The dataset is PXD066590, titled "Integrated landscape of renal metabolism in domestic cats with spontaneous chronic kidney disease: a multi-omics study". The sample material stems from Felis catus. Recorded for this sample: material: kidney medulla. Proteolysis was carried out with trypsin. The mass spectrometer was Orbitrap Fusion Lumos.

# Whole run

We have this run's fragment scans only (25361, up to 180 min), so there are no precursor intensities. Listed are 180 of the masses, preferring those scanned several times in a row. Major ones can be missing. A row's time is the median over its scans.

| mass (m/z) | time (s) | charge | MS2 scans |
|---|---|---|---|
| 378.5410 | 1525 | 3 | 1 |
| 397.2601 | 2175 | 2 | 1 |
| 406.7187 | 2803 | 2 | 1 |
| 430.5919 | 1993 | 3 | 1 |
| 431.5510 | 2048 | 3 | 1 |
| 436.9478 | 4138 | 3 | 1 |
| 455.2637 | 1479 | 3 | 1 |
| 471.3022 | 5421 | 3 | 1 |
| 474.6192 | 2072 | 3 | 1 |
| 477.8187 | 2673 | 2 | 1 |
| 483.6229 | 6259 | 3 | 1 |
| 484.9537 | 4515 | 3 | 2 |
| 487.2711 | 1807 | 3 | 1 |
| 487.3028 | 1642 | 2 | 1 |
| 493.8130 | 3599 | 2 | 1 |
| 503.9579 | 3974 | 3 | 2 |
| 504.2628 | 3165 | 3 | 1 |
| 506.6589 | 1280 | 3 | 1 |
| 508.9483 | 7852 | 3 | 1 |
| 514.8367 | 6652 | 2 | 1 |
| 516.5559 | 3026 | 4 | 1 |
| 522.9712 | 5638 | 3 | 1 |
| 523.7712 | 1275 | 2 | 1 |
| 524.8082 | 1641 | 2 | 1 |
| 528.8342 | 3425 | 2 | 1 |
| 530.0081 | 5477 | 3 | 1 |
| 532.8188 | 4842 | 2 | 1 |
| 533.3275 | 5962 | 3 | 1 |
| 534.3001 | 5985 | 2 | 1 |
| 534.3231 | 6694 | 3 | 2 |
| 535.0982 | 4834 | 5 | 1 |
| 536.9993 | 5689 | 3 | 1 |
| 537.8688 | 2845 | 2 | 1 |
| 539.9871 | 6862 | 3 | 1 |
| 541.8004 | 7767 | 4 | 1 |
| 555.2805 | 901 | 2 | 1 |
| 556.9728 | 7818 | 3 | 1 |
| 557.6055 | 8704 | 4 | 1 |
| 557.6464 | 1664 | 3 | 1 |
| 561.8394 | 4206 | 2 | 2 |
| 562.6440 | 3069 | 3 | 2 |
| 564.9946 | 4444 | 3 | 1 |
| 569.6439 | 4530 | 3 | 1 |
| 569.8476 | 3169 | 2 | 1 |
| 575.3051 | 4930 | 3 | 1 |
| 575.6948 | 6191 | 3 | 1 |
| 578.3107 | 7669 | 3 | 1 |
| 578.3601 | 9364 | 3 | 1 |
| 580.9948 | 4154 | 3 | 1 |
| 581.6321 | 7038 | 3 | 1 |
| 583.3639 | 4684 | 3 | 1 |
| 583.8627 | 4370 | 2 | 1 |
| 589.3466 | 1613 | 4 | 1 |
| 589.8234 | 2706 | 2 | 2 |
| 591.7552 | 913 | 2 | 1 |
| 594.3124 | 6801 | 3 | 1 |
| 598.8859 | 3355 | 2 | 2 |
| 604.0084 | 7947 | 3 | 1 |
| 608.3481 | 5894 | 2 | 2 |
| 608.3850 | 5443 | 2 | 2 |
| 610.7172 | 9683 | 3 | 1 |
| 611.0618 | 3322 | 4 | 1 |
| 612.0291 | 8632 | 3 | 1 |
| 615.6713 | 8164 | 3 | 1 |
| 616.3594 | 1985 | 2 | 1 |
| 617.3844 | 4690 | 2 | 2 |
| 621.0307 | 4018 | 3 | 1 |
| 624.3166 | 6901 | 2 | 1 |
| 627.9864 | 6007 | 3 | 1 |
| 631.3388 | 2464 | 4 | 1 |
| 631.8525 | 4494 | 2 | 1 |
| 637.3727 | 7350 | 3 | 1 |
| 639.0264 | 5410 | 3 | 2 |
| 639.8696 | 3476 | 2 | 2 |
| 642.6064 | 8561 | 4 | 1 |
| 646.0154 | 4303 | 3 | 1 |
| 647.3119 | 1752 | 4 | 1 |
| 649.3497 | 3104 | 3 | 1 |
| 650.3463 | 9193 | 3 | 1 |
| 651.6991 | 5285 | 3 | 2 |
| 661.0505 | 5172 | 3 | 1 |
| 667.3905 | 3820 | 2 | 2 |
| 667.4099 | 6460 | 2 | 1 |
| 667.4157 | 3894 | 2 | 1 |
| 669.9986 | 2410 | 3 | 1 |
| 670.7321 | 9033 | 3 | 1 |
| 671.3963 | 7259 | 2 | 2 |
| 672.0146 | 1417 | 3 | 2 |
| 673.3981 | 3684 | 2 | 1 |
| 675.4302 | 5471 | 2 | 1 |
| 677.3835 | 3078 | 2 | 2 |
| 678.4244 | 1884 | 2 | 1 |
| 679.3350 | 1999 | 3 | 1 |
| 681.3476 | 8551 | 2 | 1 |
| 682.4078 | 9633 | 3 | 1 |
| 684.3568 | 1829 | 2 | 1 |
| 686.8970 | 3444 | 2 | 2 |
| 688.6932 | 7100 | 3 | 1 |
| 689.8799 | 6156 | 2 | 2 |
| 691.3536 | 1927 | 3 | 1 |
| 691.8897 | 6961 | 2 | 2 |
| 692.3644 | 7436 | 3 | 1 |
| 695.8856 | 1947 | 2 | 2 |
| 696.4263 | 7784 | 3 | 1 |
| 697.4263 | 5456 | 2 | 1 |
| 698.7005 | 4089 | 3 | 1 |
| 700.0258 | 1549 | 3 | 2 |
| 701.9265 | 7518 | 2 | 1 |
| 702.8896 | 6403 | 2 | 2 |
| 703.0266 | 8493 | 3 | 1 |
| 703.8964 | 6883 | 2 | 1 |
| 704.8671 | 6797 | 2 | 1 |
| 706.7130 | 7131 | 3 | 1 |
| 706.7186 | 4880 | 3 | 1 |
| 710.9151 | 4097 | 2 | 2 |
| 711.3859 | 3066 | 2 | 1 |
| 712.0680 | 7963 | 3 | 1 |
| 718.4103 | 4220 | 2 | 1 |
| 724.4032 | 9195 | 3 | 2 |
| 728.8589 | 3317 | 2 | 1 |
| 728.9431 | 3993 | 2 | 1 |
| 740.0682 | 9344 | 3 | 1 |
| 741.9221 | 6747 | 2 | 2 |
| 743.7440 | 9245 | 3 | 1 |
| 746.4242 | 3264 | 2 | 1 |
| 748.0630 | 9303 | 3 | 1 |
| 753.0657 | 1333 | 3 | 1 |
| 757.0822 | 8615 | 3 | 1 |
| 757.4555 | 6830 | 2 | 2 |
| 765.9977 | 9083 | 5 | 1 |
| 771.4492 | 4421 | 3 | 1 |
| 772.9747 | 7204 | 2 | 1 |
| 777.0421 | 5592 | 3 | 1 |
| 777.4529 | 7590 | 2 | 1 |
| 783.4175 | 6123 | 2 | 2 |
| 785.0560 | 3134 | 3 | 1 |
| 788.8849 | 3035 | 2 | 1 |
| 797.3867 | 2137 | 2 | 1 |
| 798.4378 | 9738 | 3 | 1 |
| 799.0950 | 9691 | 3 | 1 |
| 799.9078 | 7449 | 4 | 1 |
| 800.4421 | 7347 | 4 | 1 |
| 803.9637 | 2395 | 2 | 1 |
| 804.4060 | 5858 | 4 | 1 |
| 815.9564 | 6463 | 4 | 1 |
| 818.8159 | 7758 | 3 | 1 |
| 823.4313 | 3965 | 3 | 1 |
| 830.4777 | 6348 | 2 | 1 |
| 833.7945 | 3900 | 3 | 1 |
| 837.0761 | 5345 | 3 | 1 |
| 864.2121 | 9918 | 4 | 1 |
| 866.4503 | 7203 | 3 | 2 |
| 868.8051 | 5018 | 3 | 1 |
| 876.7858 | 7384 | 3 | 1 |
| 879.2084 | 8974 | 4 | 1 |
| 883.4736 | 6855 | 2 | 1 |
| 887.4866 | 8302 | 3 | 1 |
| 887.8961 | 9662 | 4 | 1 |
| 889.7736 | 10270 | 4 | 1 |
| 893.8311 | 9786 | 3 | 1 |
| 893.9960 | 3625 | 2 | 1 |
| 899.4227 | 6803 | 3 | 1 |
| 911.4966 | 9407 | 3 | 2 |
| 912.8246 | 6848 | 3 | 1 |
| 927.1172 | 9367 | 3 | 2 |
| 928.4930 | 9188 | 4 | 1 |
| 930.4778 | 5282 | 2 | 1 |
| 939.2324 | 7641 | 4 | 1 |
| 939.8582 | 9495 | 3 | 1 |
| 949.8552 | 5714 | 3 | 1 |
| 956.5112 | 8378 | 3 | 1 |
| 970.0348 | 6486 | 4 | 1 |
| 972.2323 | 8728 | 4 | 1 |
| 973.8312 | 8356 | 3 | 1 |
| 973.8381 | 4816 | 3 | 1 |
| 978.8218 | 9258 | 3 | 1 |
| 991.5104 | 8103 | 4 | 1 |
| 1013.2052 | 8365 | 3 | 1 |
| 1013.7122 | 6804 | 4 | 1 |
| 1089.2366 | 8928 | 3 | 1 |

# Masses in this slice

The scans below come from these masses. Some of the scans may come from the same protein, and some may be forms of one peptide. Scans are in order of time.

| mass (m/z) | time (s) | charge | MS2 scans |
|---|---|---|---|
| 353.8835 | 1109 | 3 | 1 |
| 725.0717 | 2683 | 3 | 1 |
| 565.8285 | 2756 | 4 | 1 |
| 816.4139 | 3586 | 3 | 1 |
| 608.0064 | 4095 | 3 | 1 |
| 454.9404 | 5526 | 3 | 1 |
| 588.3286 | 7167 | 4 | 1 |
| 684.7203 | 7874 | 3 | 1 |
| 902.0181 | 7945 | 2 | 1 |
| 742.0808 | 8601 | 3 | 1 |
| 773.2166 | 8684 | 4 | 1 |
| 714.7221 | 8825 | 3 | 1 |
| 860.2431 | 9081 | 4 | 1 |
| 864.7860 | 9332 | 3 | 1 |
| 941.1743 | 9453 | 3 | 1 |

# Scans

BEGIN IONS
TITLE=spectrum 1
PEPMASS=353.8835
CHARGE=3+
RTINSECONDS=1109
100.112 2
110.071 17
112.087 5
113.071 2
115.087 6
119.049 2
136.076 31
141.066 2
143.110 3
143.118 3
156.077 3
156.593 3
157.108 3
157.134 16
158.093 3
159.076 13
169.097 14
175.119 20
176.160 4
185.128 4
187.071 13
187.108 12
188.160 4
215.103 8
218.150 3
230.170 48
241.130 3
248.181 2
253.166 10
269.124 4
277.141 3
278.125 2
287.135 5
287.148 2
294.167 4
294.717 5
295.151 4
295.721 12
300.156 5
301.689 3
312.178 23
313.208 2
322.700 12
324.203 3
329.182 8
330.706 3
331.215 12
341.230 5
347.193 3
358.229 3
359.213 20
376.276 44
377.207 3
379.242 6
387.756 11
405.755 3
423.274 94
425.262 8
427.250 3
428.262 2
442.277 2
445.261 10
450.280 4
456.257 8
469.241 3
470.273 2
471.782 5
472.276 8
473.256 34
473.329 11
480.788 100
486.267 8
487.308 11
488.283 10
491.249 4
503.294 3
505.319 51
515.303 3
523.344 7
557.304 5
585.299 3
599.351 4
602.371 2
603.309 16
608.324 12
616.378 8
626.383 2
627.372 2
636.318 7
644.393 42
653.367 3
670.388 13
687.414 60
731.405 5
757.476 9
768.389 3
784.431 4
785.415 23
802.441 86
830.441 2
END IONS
Candidate: unassigned

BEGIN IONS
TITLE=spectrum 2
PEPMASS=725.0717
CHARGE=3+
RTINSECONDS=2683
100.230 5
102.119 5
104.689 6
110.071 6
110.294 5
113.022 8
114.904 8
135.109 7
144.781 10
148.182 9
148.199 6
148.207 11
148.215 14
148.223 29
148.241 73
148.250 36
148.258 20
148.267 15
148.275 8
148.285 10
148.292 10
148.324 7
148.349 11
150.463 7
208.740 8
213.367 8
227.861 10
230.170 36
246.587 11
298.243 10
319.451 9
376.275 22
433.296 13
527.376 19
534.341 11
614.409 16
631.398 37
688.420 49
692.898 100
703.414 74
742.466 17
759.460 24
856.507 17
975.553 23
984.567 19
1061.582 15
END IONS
Candidate: [TMT6plex]-LALSQNQQSSGAAGPTGK[TMT6plex] (secure)
Source protein: Luc7-like protein (LUC7L3, A0ABI7XSH9)
Fragment annotation: intact tag 230.170; y1 376.275; y2 433.296; b3 527.376; y3 534.341; b4 614.409; y4 631.398; y5 688.420; b5 742.466; y6 759.460; b6 856.507; b7 984.567; y10 1061.582

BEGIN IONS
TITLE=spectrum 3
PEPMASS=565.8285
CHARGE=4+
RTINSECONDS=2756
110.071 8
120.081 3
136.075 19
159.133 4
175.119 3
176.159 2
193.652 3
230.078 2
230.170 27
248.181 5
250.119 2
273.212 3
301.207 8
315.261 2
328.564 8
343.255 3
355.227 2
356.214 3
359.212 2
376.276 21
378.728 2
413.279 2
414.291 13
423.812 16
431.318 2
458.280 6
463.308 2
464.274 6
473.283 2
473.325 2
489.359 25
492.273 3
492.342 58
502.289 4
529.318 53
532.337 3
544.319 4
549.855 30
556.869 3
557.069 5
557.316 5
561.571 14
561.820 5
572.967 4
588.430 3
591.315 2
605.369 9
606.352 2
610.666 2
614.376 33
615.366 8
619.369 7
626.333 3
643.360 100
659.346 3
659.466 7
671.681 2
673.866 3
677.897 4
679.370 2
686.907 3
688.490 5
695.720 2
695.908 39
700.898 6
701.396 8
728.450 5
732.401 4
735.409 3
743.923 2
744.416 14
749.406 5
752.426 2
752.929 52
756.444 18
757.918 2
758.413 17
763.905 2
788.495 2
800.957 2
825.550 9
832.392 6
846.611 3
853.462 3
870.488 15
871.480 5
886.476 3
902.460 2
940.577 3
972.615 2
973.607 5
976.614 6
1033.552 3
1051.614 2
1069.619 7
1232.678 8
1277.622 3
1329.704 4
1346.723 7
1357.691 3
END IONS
Candidate: [TMT6plex]-AIDNINYEDHK[TMT6plex]LK[TMT6plex] (secure)
Source protein: Complement factor B (CFB, A0ABI7YSR0)
Fragment annotation: immonium H 110.071; immonium Y 136.075; int. DN 230.078; intact tag 230.170; a1 273.212; b1 301.207; y4^3 328.564; y1 376.276; b2 414.291; y3^2 423.812; y7^3 464.274; y2 489.359; y4^2 492.342; y8^3 502.289; b3 529.318; y5^2 549.855; parent-NH3^4 561.571; parent-NH3^4+i 561.820; b11^3 591.315; y6-H2O^2 605.369; y6^2 614.376; a4 615.366; b4-NH3 626.333; b4 643.360; y7-H2O^2 686.907; y7^2 695.908; a5 728.450; y8-H2O^2 743.923; y8-NH3^2 744.416; y8^2 752.929; b5 756.444; y9-NH3^2 800.957; y3 846.611; b6-NH3 853.462; b6 870.488; b11^2 886.476; b7 1033.552; b9 1277.622

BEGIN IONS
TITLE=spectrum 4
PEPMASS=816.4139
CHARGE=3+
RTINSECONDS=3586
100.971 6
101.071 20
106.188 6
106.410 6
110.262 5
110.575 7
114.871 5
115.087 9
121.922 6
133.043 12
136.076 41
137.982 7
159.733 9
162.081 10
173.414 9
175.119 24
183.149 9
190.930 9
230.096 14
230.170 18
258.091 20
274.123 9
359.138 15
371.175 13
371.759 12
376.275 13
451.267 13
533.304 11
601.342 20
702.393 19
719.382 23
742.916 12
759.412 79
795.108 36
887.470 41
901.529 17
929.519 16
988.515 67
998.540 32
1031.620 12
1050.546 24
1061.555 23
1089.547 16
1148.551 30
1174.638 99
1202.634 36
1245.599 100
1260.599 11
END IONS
Candidate: YGQTLRPIC[Carbamidomethyl]LPC[Carbamidomethyl]TQGTNQALR (secure)
Source protein: Complement factor B (CFB, A0ABI7YSR0)
Fragment annotation: immonium Q 101.071; immonium C(cam) 133.043; immonium Y 136.076; y1 175.119; int. PC[Carbamidomethyl]-CO 230.096; int. PC[Carbamidomethyl] 258.091; int. IC[Carbamidomethyl] 274.123; int. PC[Carbamidomethyl]T 359.138; int. PIC[Carbamidomethyl] 371.175; y5 601.342; y6 702.393; b6 719.382; y7 759.412; y8 887.470; a8 901.529; b8 929.519; y9 988.515; a9 1061.555; b9 1089.547; y10 1148.551; a10 1174.638; b10 1202.634; y11 1245.599

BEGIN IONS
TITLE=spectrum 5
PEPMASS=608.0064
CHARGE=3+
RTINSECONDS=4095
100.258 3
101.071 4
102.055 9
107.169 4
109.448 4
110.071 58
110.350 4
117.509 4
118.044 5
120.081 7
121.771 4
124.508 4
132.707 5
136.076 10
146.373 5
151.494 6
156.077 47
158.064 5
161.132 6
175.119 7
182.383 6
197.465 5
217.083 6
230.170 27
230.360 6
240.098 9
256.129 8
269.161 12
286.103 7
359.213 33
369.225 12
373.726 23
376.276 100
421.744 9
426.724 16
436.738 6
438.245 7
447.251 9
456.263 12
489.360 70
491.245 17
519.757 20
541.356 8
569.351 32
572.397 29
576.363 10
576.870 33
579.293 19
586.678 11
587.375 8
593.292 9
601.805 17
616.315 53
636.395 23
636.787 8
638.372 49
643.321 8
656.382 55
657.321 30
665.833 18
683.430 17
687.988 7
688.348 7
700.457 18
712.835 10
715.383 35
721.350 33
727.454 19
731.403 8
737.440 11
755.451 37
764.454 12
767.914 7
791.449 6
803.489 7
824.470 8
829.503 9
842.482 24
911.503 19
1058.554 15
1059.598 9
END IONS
Candidate: [TMT6plex]-EPISVSSEQM[Oxidation]LK[TMT6plex] (secure)
Source protein: Carbonic anhydrase (CA2, A0ABI7XXV4)
Fragment annotation: immonium Q 101.071; immonium E 102.055; intact tag 230.170; b1 359.213; y1 376.276; y5-H2O^2 438.245; y5^2 447.251; b2 456.263; y2 489.360; a3 541.356; b3 569.351; y3-CH4SO 572.397; y3 636.395; b4-H2O 638.372; b4 656.382; y4-CH4SO 700.457; a5 727.454; b5-H2O 737.440; b5 755.451; y4 764.454; b6-H2O 824.470; y5-CH4SO 829.503; b6 842.482; b7-H2O 911.503; b8 1058.554

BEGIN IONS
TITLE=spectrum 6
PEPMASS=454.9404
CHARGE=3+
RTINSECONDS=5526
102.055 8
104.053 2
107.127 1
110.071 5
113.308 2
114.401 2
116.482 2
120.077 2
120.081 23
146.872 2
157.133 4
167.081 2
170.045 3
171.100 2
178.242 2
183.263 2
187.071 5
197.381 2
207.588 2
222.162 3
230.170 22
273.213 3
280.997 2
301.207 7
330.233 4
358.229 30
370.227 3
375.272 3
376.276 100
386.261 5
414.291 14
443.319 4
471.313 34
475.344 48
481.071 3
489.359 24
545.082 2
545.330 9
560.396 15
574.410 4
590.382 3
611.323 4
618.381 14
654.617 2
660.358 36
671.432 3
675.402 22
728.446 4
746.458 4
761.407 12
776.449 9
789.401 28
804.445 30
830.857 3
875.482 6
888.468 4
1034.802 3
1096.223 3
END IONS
Candidate: [TMT6plex]-ALMDEVVK[TMT6plex] (secure)
Source protein: Phosphoglycerate kinase (PGK1, A0ABI7VS79)
Fragment annotation: immonium E 102.055; immonium M 104.053; intact tag 230.170; a1 273.213; b1 301.207; y1 376.276; b2 414.291; y2 475.344; b3 545.330; y3 574.410; b4 660.358; a5 761.407; b5 789.401; b6 888.468

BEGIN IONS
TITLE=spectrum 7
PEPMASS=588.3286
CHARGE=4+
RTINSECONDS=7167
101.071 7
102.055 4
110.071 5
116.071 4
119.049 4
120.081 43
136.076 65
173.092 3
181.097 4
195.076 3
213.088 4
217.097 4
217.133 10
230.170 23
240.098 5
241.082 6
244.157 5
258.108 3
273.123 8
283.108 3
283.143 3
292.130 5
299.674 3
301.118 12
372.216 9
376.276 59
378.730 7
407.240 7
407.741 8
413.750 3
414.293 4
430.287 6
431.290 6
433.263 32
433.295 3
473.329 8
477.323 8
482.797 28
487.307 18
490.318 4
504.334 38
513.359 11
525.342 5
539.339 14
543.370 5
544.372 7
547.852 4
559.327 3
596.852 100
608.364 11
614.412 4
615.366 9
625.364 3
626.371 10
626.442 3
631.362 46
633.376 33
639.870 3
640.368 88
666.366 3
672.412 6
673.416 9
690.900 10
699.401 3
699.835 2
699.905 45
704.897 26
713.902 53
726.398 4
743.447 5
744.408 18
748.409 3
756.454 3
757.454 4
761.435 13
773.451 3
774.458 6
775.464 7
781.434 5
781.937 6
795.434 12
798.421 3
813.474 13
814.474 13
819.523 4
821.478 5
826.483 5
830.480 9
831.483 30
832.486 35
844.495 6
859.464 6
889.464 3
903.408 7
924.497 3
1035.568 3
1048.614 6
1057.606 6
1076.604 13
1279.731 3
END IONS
Candidate: [TMT6plex]-YK[TMT6plex]DVIDSFYQEQK[TMT6plex] (secure)
Source protein: Long-chain-fatty-acid--CoA ligase ACSBG1 (ACSBG1, A0ABI7Z3X1)
Fragment annotation: immonium Q 101.071; immonium E 102.055; immonium F 120.081; immonium Y 136.076; intact tag 230.170; int. QE-H2O 240.098; y2-NH3^2 244.157; int. QE 258.108; int. YQ 292.130; y4-H2O^2 372.216; y1 376.276; b3^2 433.263; b4^2 482.797; y2-NH3 487.307; y2 504.334; b5^2 539.339; b6^2 596.852; y3-H2O 615.366; b7-H2O^2 631.362; y3 633.376; b7^2 640.368; b8-H2O^2 704.897; b8^2 713.902; y4-NH3 744.408; y4 761.435; b9^2 795.434; b10^2 859.464; y5 924.497; b7 1279.731

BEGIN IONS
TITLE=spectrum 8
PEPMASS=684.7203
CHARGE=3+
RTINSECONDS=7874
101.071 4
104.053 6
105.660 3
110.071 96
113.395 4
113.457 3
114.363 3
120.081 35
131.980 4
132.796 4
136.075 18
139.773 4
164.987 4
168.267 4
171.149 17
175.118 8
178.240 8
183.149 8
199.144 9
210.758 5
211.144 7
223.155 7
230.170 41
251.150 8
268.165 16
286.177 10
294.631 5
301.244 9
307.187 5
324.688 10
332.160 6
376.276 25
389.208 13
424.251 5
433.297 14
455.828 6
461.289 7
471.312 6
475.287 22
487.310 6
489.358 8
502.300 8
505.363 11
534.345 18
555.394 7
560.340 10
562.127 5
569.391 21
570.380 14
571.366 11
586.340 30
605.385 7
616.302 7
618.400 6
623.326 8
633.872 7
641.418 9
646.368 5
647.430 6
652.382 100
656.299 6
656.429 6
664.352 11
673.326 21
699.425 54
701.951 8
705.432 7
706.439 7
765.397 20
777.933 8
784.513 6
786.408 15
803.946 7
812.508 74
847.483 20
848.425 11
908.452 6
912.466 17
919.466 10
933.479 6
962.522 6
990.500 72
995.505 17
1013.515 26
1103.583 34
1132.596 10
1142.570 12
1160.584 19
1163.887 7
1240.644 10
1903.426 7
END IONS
Candidate: [TMT6plex]-GGELLLHIGFLGPSQER (secure)
Source protein: Angiotensin II receptor associated protein (AGTRAP, A0ABI7YGB1)
Fragment annotation: immonium Q 101.071; immonium H 110.071; immonium F 120.081; y1 175.118; intact tag 230.170; int. LGP 268.165; b7^2 475.287; b9^2 560.340; b4 586.340; y5 616.302; b10^2 633.872; y6-NH3 656.299; y6 673.326; b5 699.425; a6 784.513; y7 786.408; b6 812.508; y8 933.479; y9 990.500; y10 1103.583; y11 1240.644

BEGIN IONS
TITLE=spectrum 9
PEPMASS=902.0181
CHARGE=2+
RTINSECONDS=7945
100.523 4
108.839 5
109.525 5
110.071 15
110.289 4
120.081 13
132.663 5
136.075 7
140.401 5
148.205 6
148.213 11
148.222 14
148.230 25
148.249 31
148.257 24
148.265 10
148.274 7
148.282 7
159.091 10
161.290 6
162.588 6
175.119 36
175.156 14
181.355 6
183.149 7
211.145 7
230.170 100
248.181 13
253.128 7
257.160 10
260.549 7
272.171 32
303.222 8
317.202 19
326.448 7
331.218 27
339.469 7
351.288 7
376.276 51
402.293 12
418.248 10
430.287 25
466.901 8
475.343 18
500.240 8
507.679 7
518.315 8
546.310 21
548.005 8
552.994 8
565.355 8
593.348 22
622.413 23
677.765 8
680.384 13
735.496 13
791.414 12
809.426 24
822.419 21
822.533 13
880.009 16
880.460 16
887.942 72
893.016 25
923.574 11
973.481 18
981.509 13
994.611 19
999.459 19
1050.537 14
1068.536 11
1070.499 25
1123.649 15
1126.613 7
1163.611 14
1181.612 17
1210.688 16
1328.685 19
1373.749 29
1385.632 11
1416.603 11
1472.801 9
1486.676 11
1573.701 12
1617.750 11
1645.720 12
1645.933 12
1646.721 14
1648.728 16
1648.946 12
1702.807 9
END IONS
Candidate: [TMT6plex]-TVYSEATSLFVK[TMT6plex] (secure)
Source protein: Acyl-coenzyme A thioesterase THEM4 (THEM4, A0ABI7ZEE3)
Fragment annotation: immonium F 120.081; immonium Y 136.075; intact tag 230.170; a1 303.222; b1 331.218; y1 376.276; a2 402.293; b2 430.287; y2 475.343; a3 565.355; b3 593.348; y3 622.413; b4 680.384; y4 735.496; b5-H2O 791.414; b5 809.426; y5 822.533; b6 880.460; parent-H2O^2 893.016; y6 923.574; b7 981.509; y7 994.611; b8-H2O 1050.537; b8 1068.536; y8 1123.649; b9-H2O 1163.611; b9 1181.612; y9 1210.688; b10 1328.685; y10 1373.749; y11 1472.801

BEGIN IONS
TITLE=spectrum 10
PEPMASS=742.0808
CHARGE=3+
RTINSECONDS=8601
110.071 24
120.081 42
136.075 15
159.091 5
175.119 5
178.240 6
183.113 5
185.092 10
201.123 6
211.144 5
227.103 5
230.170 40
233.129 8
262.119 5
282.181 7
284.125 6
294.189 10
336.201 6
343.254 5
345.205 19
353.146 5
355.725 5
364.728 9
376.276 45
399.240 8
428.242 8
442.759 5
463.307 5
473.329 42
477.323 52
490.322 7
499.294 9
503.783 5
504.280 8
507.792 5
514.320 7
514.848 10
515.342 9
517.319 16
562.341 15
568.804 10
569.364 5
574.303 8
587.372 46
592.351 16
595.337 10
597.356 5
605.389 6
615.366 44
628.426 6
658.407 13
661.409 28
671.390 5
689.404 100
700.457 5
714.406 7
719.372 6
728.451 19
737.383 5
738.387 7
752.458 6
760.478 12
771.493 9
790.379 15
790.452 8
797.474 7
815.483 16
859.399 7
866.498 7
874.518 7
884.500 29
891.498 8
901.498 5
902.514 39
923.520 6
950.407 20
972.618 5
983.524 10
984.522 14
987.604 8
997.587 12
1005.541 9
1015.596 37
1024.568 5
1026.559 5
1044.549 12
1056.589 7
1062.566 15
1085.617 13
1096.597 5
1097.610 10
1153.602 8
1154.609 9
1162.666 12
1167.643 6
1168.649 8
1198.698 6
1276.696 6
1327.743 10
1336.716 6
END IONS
Candidate: [TMT6plex]-LGNTISSLFGGGTTPDTK[TMT6plex] (secure)
Source protein: Hypoxia up-regulated protein 1 (HYOU1, A0ABI7ZPE1)
Fragment annotation: immonium F 120.081; int. IS-H2O 183.113; int. IS 201.123; intact tag 230.170; int. FGG 262.119; y4-H2O^2 336.201; b1 343.254; y4^2 345.205; y1 376.276; y2 477.323; b3 514.320; a4 587.372; y3 592.351; b4-H2O 597.356; b4 615.366; y4-H2O 671.390; y4 689.404; a5 700.457; b5 728.451; y5 790.452; b6-H2O 797.474; b6 815.483; a7 874.518; b7-H2O 884.500; y6 891.498; b7 902.514; a8 987.604; b8-H2O 997.587; y8 1005.541; b8 1015.596; y9-H2O 1044.549; y9 1062.566; b9 1162.666

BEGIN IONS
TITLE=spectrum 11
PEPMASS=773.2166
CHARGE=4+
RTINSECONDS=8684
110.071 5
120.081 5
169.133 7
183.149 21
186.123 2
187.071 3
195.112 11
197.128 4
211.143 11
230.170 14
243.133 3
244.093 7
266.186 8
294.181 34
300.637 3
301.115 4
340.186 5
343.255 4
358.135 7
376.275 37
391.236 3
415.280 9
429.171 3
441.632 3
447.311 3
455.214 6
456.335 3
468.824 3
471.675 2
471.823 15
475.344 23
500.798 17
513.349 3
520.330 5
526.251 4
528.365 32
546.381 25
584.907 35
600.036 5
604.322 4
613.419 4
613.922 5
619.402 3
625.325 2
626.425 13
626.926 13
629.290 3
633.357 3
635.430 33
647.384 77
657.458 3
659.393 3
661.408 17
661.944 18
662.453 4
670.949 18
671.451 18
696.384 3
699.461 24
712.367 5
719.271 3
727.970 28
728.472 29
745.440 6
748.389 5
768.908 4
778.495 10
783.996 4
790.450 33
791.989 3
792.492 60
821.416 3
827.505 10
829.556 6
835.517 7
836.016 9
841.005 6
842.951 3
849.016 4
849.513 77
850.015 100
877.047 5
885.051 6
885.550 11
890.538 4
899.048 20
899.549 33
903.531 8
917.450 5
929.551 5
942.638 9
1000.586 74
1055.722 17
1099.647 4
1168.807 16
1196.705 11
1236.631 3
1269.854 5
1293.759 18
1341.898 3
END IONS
Candidate: [TMT6plex]-LK[TMT6plex]EIIITAGGENVPPVPIEDAVK[TMT6plex] (secure)
Source protein: Long-chain-fatty-acid--CoA ligase ACSBG1 (ACSBG1, A0ABI7Z3X1)
Fragment annotation: int. VP-CO 169.133; int. PI-CO 183.149; int. GE 187.071; int. PP 195.112; int. VP 197.128; int. PI 211.143; intact tag 230.170; int. EI 243.133; int. EN 244.093; int. VPP 294.181; int. GEN 301.115; int. PIE 340.186; b1 343.255; int. GGEN 358.135; y1 376.275; int. PPVP 391.236; b3^2 415.280; int. PIED 455.214; b4^2 471.823; y2 475.344; y7^2 500.798; int. PIEDA 526.251; b5^2 528.365; y3 546.381; b6^2 584.907; b7-H2O^2 626.425; b7-H2O^2+i 626.926; int. PPVPIE 633.357; b7^2 635.430; y10^2 647.384; y4 661.408; b8-H2O^2 661.944; b8^2 670.949; b8^2+i 671.451; b9^2 699.461; b10^2 727.970; b10^2+i 728.472; y5 790.450; b11^2 792.492; b3 829.556; b12-NH3^2 841.005; b12^2 849.513; b12^2+i 850.015; b13-NH3^2 890.538; b13^2 899.048; b13^2+i 899.549; y6 903.531; b4 942.638; y7 1000.586; b5 1055.722; y8 1099.647; b6 1168.807; y9 1196.705; b7 1269.854; y10 1293.759

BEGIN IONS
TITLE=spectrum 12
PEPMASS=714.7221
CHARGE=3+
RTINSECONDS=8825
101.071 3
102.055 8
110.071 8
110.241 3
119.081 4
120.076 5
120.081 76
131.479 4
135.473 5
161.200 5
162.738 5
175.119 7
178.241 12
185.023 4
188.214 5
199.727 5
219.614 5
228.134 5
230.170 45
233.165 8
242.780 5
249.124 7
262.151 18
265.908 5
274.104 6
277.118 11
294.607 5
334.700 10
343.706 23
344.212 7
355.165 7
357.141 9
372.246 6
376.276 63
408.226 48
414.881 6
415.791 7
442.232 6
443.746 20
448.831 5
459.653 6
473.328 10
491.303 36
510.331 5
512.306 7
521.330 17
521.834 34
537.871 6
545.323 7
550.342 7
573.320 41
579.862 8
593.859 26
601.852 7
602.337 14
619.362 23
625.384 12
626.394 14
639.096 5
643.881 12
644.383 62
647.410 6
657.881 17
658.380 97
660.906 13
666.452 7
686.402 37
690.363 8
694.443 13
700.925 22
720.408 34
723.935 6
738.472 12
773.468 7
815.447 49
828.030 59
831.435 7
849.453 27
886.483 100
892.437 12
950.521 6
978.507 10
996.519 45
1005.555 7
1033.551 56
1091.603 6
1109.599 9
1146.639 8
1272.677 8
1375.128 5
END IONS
Candidate: [TMT6plex]-AANSLEAFIFETQDK[TMT6plex] (secure)
Source protein: Hypoxia up-regulated protein 1 (HYOU1, A0ABI7ZPE1)
Fragment annotation: immonium Q 101.071; immonium E 102.055; immonium F 120.081; intact tag 230.170; int. FE-CO 249.124; int. FE 277.118; b2 372.246; y1 376.276; int. FIF 408.226; y2 491.303; a4 545.323; b4 573.320; y3-NH3 602.337; y3 619.362; b5 686.402; y4 720.408; b6 815.447; y5-H2O 831.435; y5 849.453; b7 886.483; y6-H2O 978.507; y6 996.519; a8 1005.555; b8 1033.551; y7-H2O 1091.603; y7 1109.599; b9 1146.639

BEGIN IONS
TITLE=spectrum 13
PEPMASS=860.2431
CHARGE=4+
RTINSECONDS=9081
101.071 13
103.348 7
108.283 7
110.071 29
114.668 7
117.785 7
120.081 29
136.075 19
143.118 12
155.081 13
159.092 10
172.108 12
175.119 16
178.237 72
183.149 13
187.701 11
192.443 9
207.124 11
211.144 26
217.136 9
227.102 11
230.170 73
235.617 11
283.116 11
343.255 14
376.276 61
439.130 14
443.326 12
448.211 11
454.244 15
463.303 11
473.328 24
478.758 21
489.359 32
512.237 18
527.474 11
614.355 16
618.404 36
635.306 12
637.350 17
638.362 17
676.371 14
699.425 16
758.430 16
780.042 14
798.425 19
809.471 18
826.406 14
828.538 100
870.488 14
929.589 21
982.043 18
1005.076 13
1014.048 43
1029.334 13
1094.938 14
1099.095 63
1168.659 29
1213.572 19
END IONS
Candidate: [TMT6plex]-LHITDM[Oxidation]VLPHLPGLEDLGIQATPLELK[TMT6plex] (probable)
Source protein: NADH dehydrogenase [ubiquinone] 1 alpha subcomplex subunit 9, mitochondrial (NDUFA9, A0ABI7ZGA4)
Fragment annotation: immonium Q 101.071; immonium H 110.071; int. PG 155.081; int. LP-CO 183.149; int. LP 211.144; intact tag 230.170; b1 343.255; y1 376.276; b6^2 478.758; y2 489.359; int. PGLED 512.237; y3 618.404; b16^3 676.371; b11^2 758.430; b5 809.471; y5 828.538; y6 929.589; b16^2 1014.048; b18^2 1099.095; b8 1168.659

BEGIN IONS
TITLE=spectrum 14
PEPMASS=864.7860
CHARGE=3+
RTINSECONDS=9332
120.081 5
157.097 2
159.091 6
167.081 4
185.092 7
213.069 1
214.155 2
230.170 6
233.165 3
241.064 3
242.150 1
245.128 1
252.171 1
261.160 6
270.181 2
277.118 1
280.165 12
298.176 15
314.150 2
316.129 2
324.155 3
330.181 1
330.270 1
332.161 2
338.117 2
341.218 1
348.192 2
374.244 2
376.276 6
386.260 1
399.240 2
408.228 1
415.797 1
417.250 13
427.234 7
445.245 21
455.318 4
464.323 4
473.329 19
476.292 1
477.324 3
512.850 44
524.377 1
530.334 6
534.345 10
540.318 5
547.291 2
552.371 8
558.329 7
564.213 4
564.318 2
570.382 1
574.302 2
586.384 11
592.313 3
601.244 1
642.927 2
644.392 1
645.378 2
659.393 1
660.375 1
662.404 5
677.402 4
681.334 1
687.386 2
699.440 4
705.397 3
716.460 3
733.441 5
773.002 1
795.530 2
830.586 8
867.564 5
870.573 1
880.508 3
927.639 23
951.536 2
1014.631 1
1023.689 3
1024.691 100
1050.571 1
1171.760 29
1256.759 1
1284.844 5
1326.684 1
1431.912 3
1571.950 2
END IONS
Candidate: QIVWNGPVGVFEWEAFAQGTK[TMT6plex] (probable)
Source protein: Phosphoglycerate kinase (PGK1, A0ABI7VS79)
Fragment annotation: immonium F 120.081; immonium W 159.091; a2 214.155; intact tag 230.170; b2 242.150; b3 341.218; y1 376.276; y2 477.324; y3 534.345; y4-H2O 644.392; y4-NH3 645.378; y4 662.404; b6-NH3 681.334; y5 733.441; y6 880.508; b10 1050.571; b12 1326.684

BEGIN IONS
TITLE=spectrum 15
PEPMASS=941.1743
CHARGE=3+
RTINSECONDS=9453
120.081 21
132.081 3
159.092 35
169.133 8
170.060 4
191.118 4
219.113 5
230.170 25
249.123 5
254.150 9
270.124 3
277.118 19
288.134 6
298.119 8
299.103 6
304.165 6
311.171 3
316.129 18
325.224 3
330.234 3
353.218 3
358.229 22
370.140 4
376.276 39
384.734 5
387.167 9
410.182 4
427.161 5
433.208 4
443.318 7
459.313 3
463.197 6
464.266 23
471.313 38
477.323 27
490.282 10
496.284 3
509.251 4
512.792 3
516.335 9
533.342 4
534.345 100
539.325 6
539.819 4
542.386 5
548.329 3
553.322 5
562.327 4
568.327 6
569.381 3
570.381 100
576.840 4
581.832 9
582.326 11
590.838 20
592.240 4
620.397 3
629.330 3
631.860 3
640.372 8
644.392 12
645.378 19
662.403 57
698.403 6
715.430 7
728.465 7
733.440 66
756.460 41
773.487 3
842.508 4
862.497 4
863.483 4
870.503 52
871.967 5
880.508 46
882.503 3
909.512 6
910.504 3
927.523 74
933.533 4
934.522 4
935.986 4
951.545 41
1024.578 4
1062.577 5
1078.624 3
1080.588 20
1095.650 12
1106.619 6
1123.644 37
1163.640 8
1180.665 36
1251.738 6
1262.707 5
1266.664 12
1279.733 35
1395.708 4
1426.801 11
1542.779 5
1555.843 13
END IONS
Relative to scan 14, this peptide measures about 229.16 Da heavier. Shared peaks include that scan's y1, y2, y3, y4, y5 and y6. Shifted by that mass: that scan's b2 to 471.313, b3 to 570.381, b10 to 1279.733, b12 to 1555.843.
Candidate: [TMT6plex]-QIVWNGPVGVFEWEAFAQGTK[TMT6plex] (secure)
Source protein: Phosphoglycerate kinase (PGK1, A0ABI7VS79)
Fragment annotation: immonium F 120.081; immonium W 159.092; int. AF-CO 191.118; int. AF 219.113; intact tag 230.170; int. FE-CO 249.123; int. GPV 254.150; int. FE 277.118; int. EW-CO 288.134; int. EW-H2O 298.119; int. GVF 304.165; int. GPVG 311.171; int. EW 316.129; a1 330.234; int. PVGV 353.218; b1 358.229; y1 376.276; int. WEA 387.167; int. GVFE 433.208; a2 443.318; y2-H2O 459.313; int. FEW 463.197; b2 471.313; y2 477.323; y3-H2O 516.335; y3 534.345; a3 542.386; b3 570.381; int. FEWE 592.240; int. PVGVFE 629.330; y4-H2O 644.392; y4-NH3 645.378; y4 662.403; y5-H2O 715.430; a4 728.465; y5 733.440; b4 756.460; a5 842.508; y6-H2O 862.497; y6-NH3 863.483; b5 870.503; y6 880.508; b6-H2O 909.512; b6-NH3 910.504; b6 927.523; y7-H2O 933.533; y7-NH3 934.522; y7 951.545; b7 1024.578; y8-H2O 1062.577; y8 1080.588; a8 1095.650; b8-NH3 1106.619; b8 1123.644; b9-NH3 1163.640; b9 1180.665; a10 1251.738; b10-NH3 1262.707; y9 1266.664; b10 1279.733; y10 1395.708; b11 1426.801; y11 1542.779; b12 1555.843

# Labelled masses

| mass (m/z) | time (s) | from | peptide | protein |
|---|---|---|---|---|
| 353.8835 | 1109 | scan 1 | unlabelled | - |
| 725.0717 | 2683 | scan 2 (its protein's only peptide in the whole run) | [TMT6plex]-LALSQNQQSSGAAGPTGK[TMT6plex] | LUC7L3 (rests on one peptide) |
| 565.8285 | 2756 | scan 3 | [TMT6plex]-AIDNINYEDHK[TMT6plex]LK[TMT6plex] | CFB |
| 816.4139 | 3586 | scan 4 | YGQTLRPIC[Carbamidomethyl]LPC[Carbamidomethyl]TQGTNQALR | CFB |
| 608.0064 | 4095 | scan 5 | [TMT6plex]-EPISVSSEQM[Oxidation]LK[TMT6plex] | CA2 |
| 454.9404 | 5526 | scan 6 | [TMT6plex]-ALMDEVVK[TMT6plex] | PGK1 |
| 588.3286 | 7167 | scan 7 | [TMT6plex]-YK[TMT6plex]DVIDSFYQEQK[TMT6plex] | ACSBG1 |
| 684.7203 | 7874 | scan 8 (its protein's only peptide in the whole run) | [TMT6plex]-GGELLLHIGFLGPSQER | AGTRAP (rests on one peptide) |
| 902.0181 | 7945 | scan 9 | [TMT6plex]-TVYSEATSLFVK[TMT6plex] | THEM4 |
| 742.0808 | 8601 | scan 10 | [TMT6plex]-LGNTISSLFGGGTTPDTK[TMT6plex] | HYOU1 |
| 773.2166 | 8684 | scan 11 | [TMT6plex]-LK[TMT6plex]EIIITAGGENVPPVPIEDAVK[TMT6plex] | ACSBG1 |
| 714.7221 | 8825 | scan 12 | [TMT6plex]-AANSLEAFIFETQDK[TMT6plex] | HYOU1 |
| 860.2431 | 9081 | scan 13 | [TMT6plex]-LHITDM[Oxidation]VLPHLPGLEDLGIQATPLELK[TMT6plex] | NDUFA9 |
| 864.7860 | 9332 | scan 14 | QIVWNGPVGVFEWEAFAQGTK[TMT6plex] | PGK1 |
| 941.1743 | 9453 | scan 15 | [TMT6plex]-QIVWNGPVGVFEWEAFAQGTK[TMT6plex] | PGK1 |

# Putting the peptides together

- Scans 3 and 4: 2 peptides of Complement factor B (CFB, A0ABI7YSR0). These scans cover residues 338-350 and 588-608 of its 767 residues.
- Scans 6, 14 and 15: 2 peptides of Phosphoglycerate kinase (PGK1, A0ABI7VS79). These scans cover residues 333-361 of its 417 residues.
- Scans 7 and 11: 2 peptides of Long-chain-fatty-acid--CoA ligase ACSBG1 (ACSBG1, A0ABI7Z3X1). These scans cover residues 634-656 and 779-791 of its 792 residues.
- Scans 10 and 12: 2 peptides of Hypoxia up-regulated protein 1 (HYOU1, A0ABI7ZPE1). These scans cover residues 577-594 and 739-753 of its 1000 residues.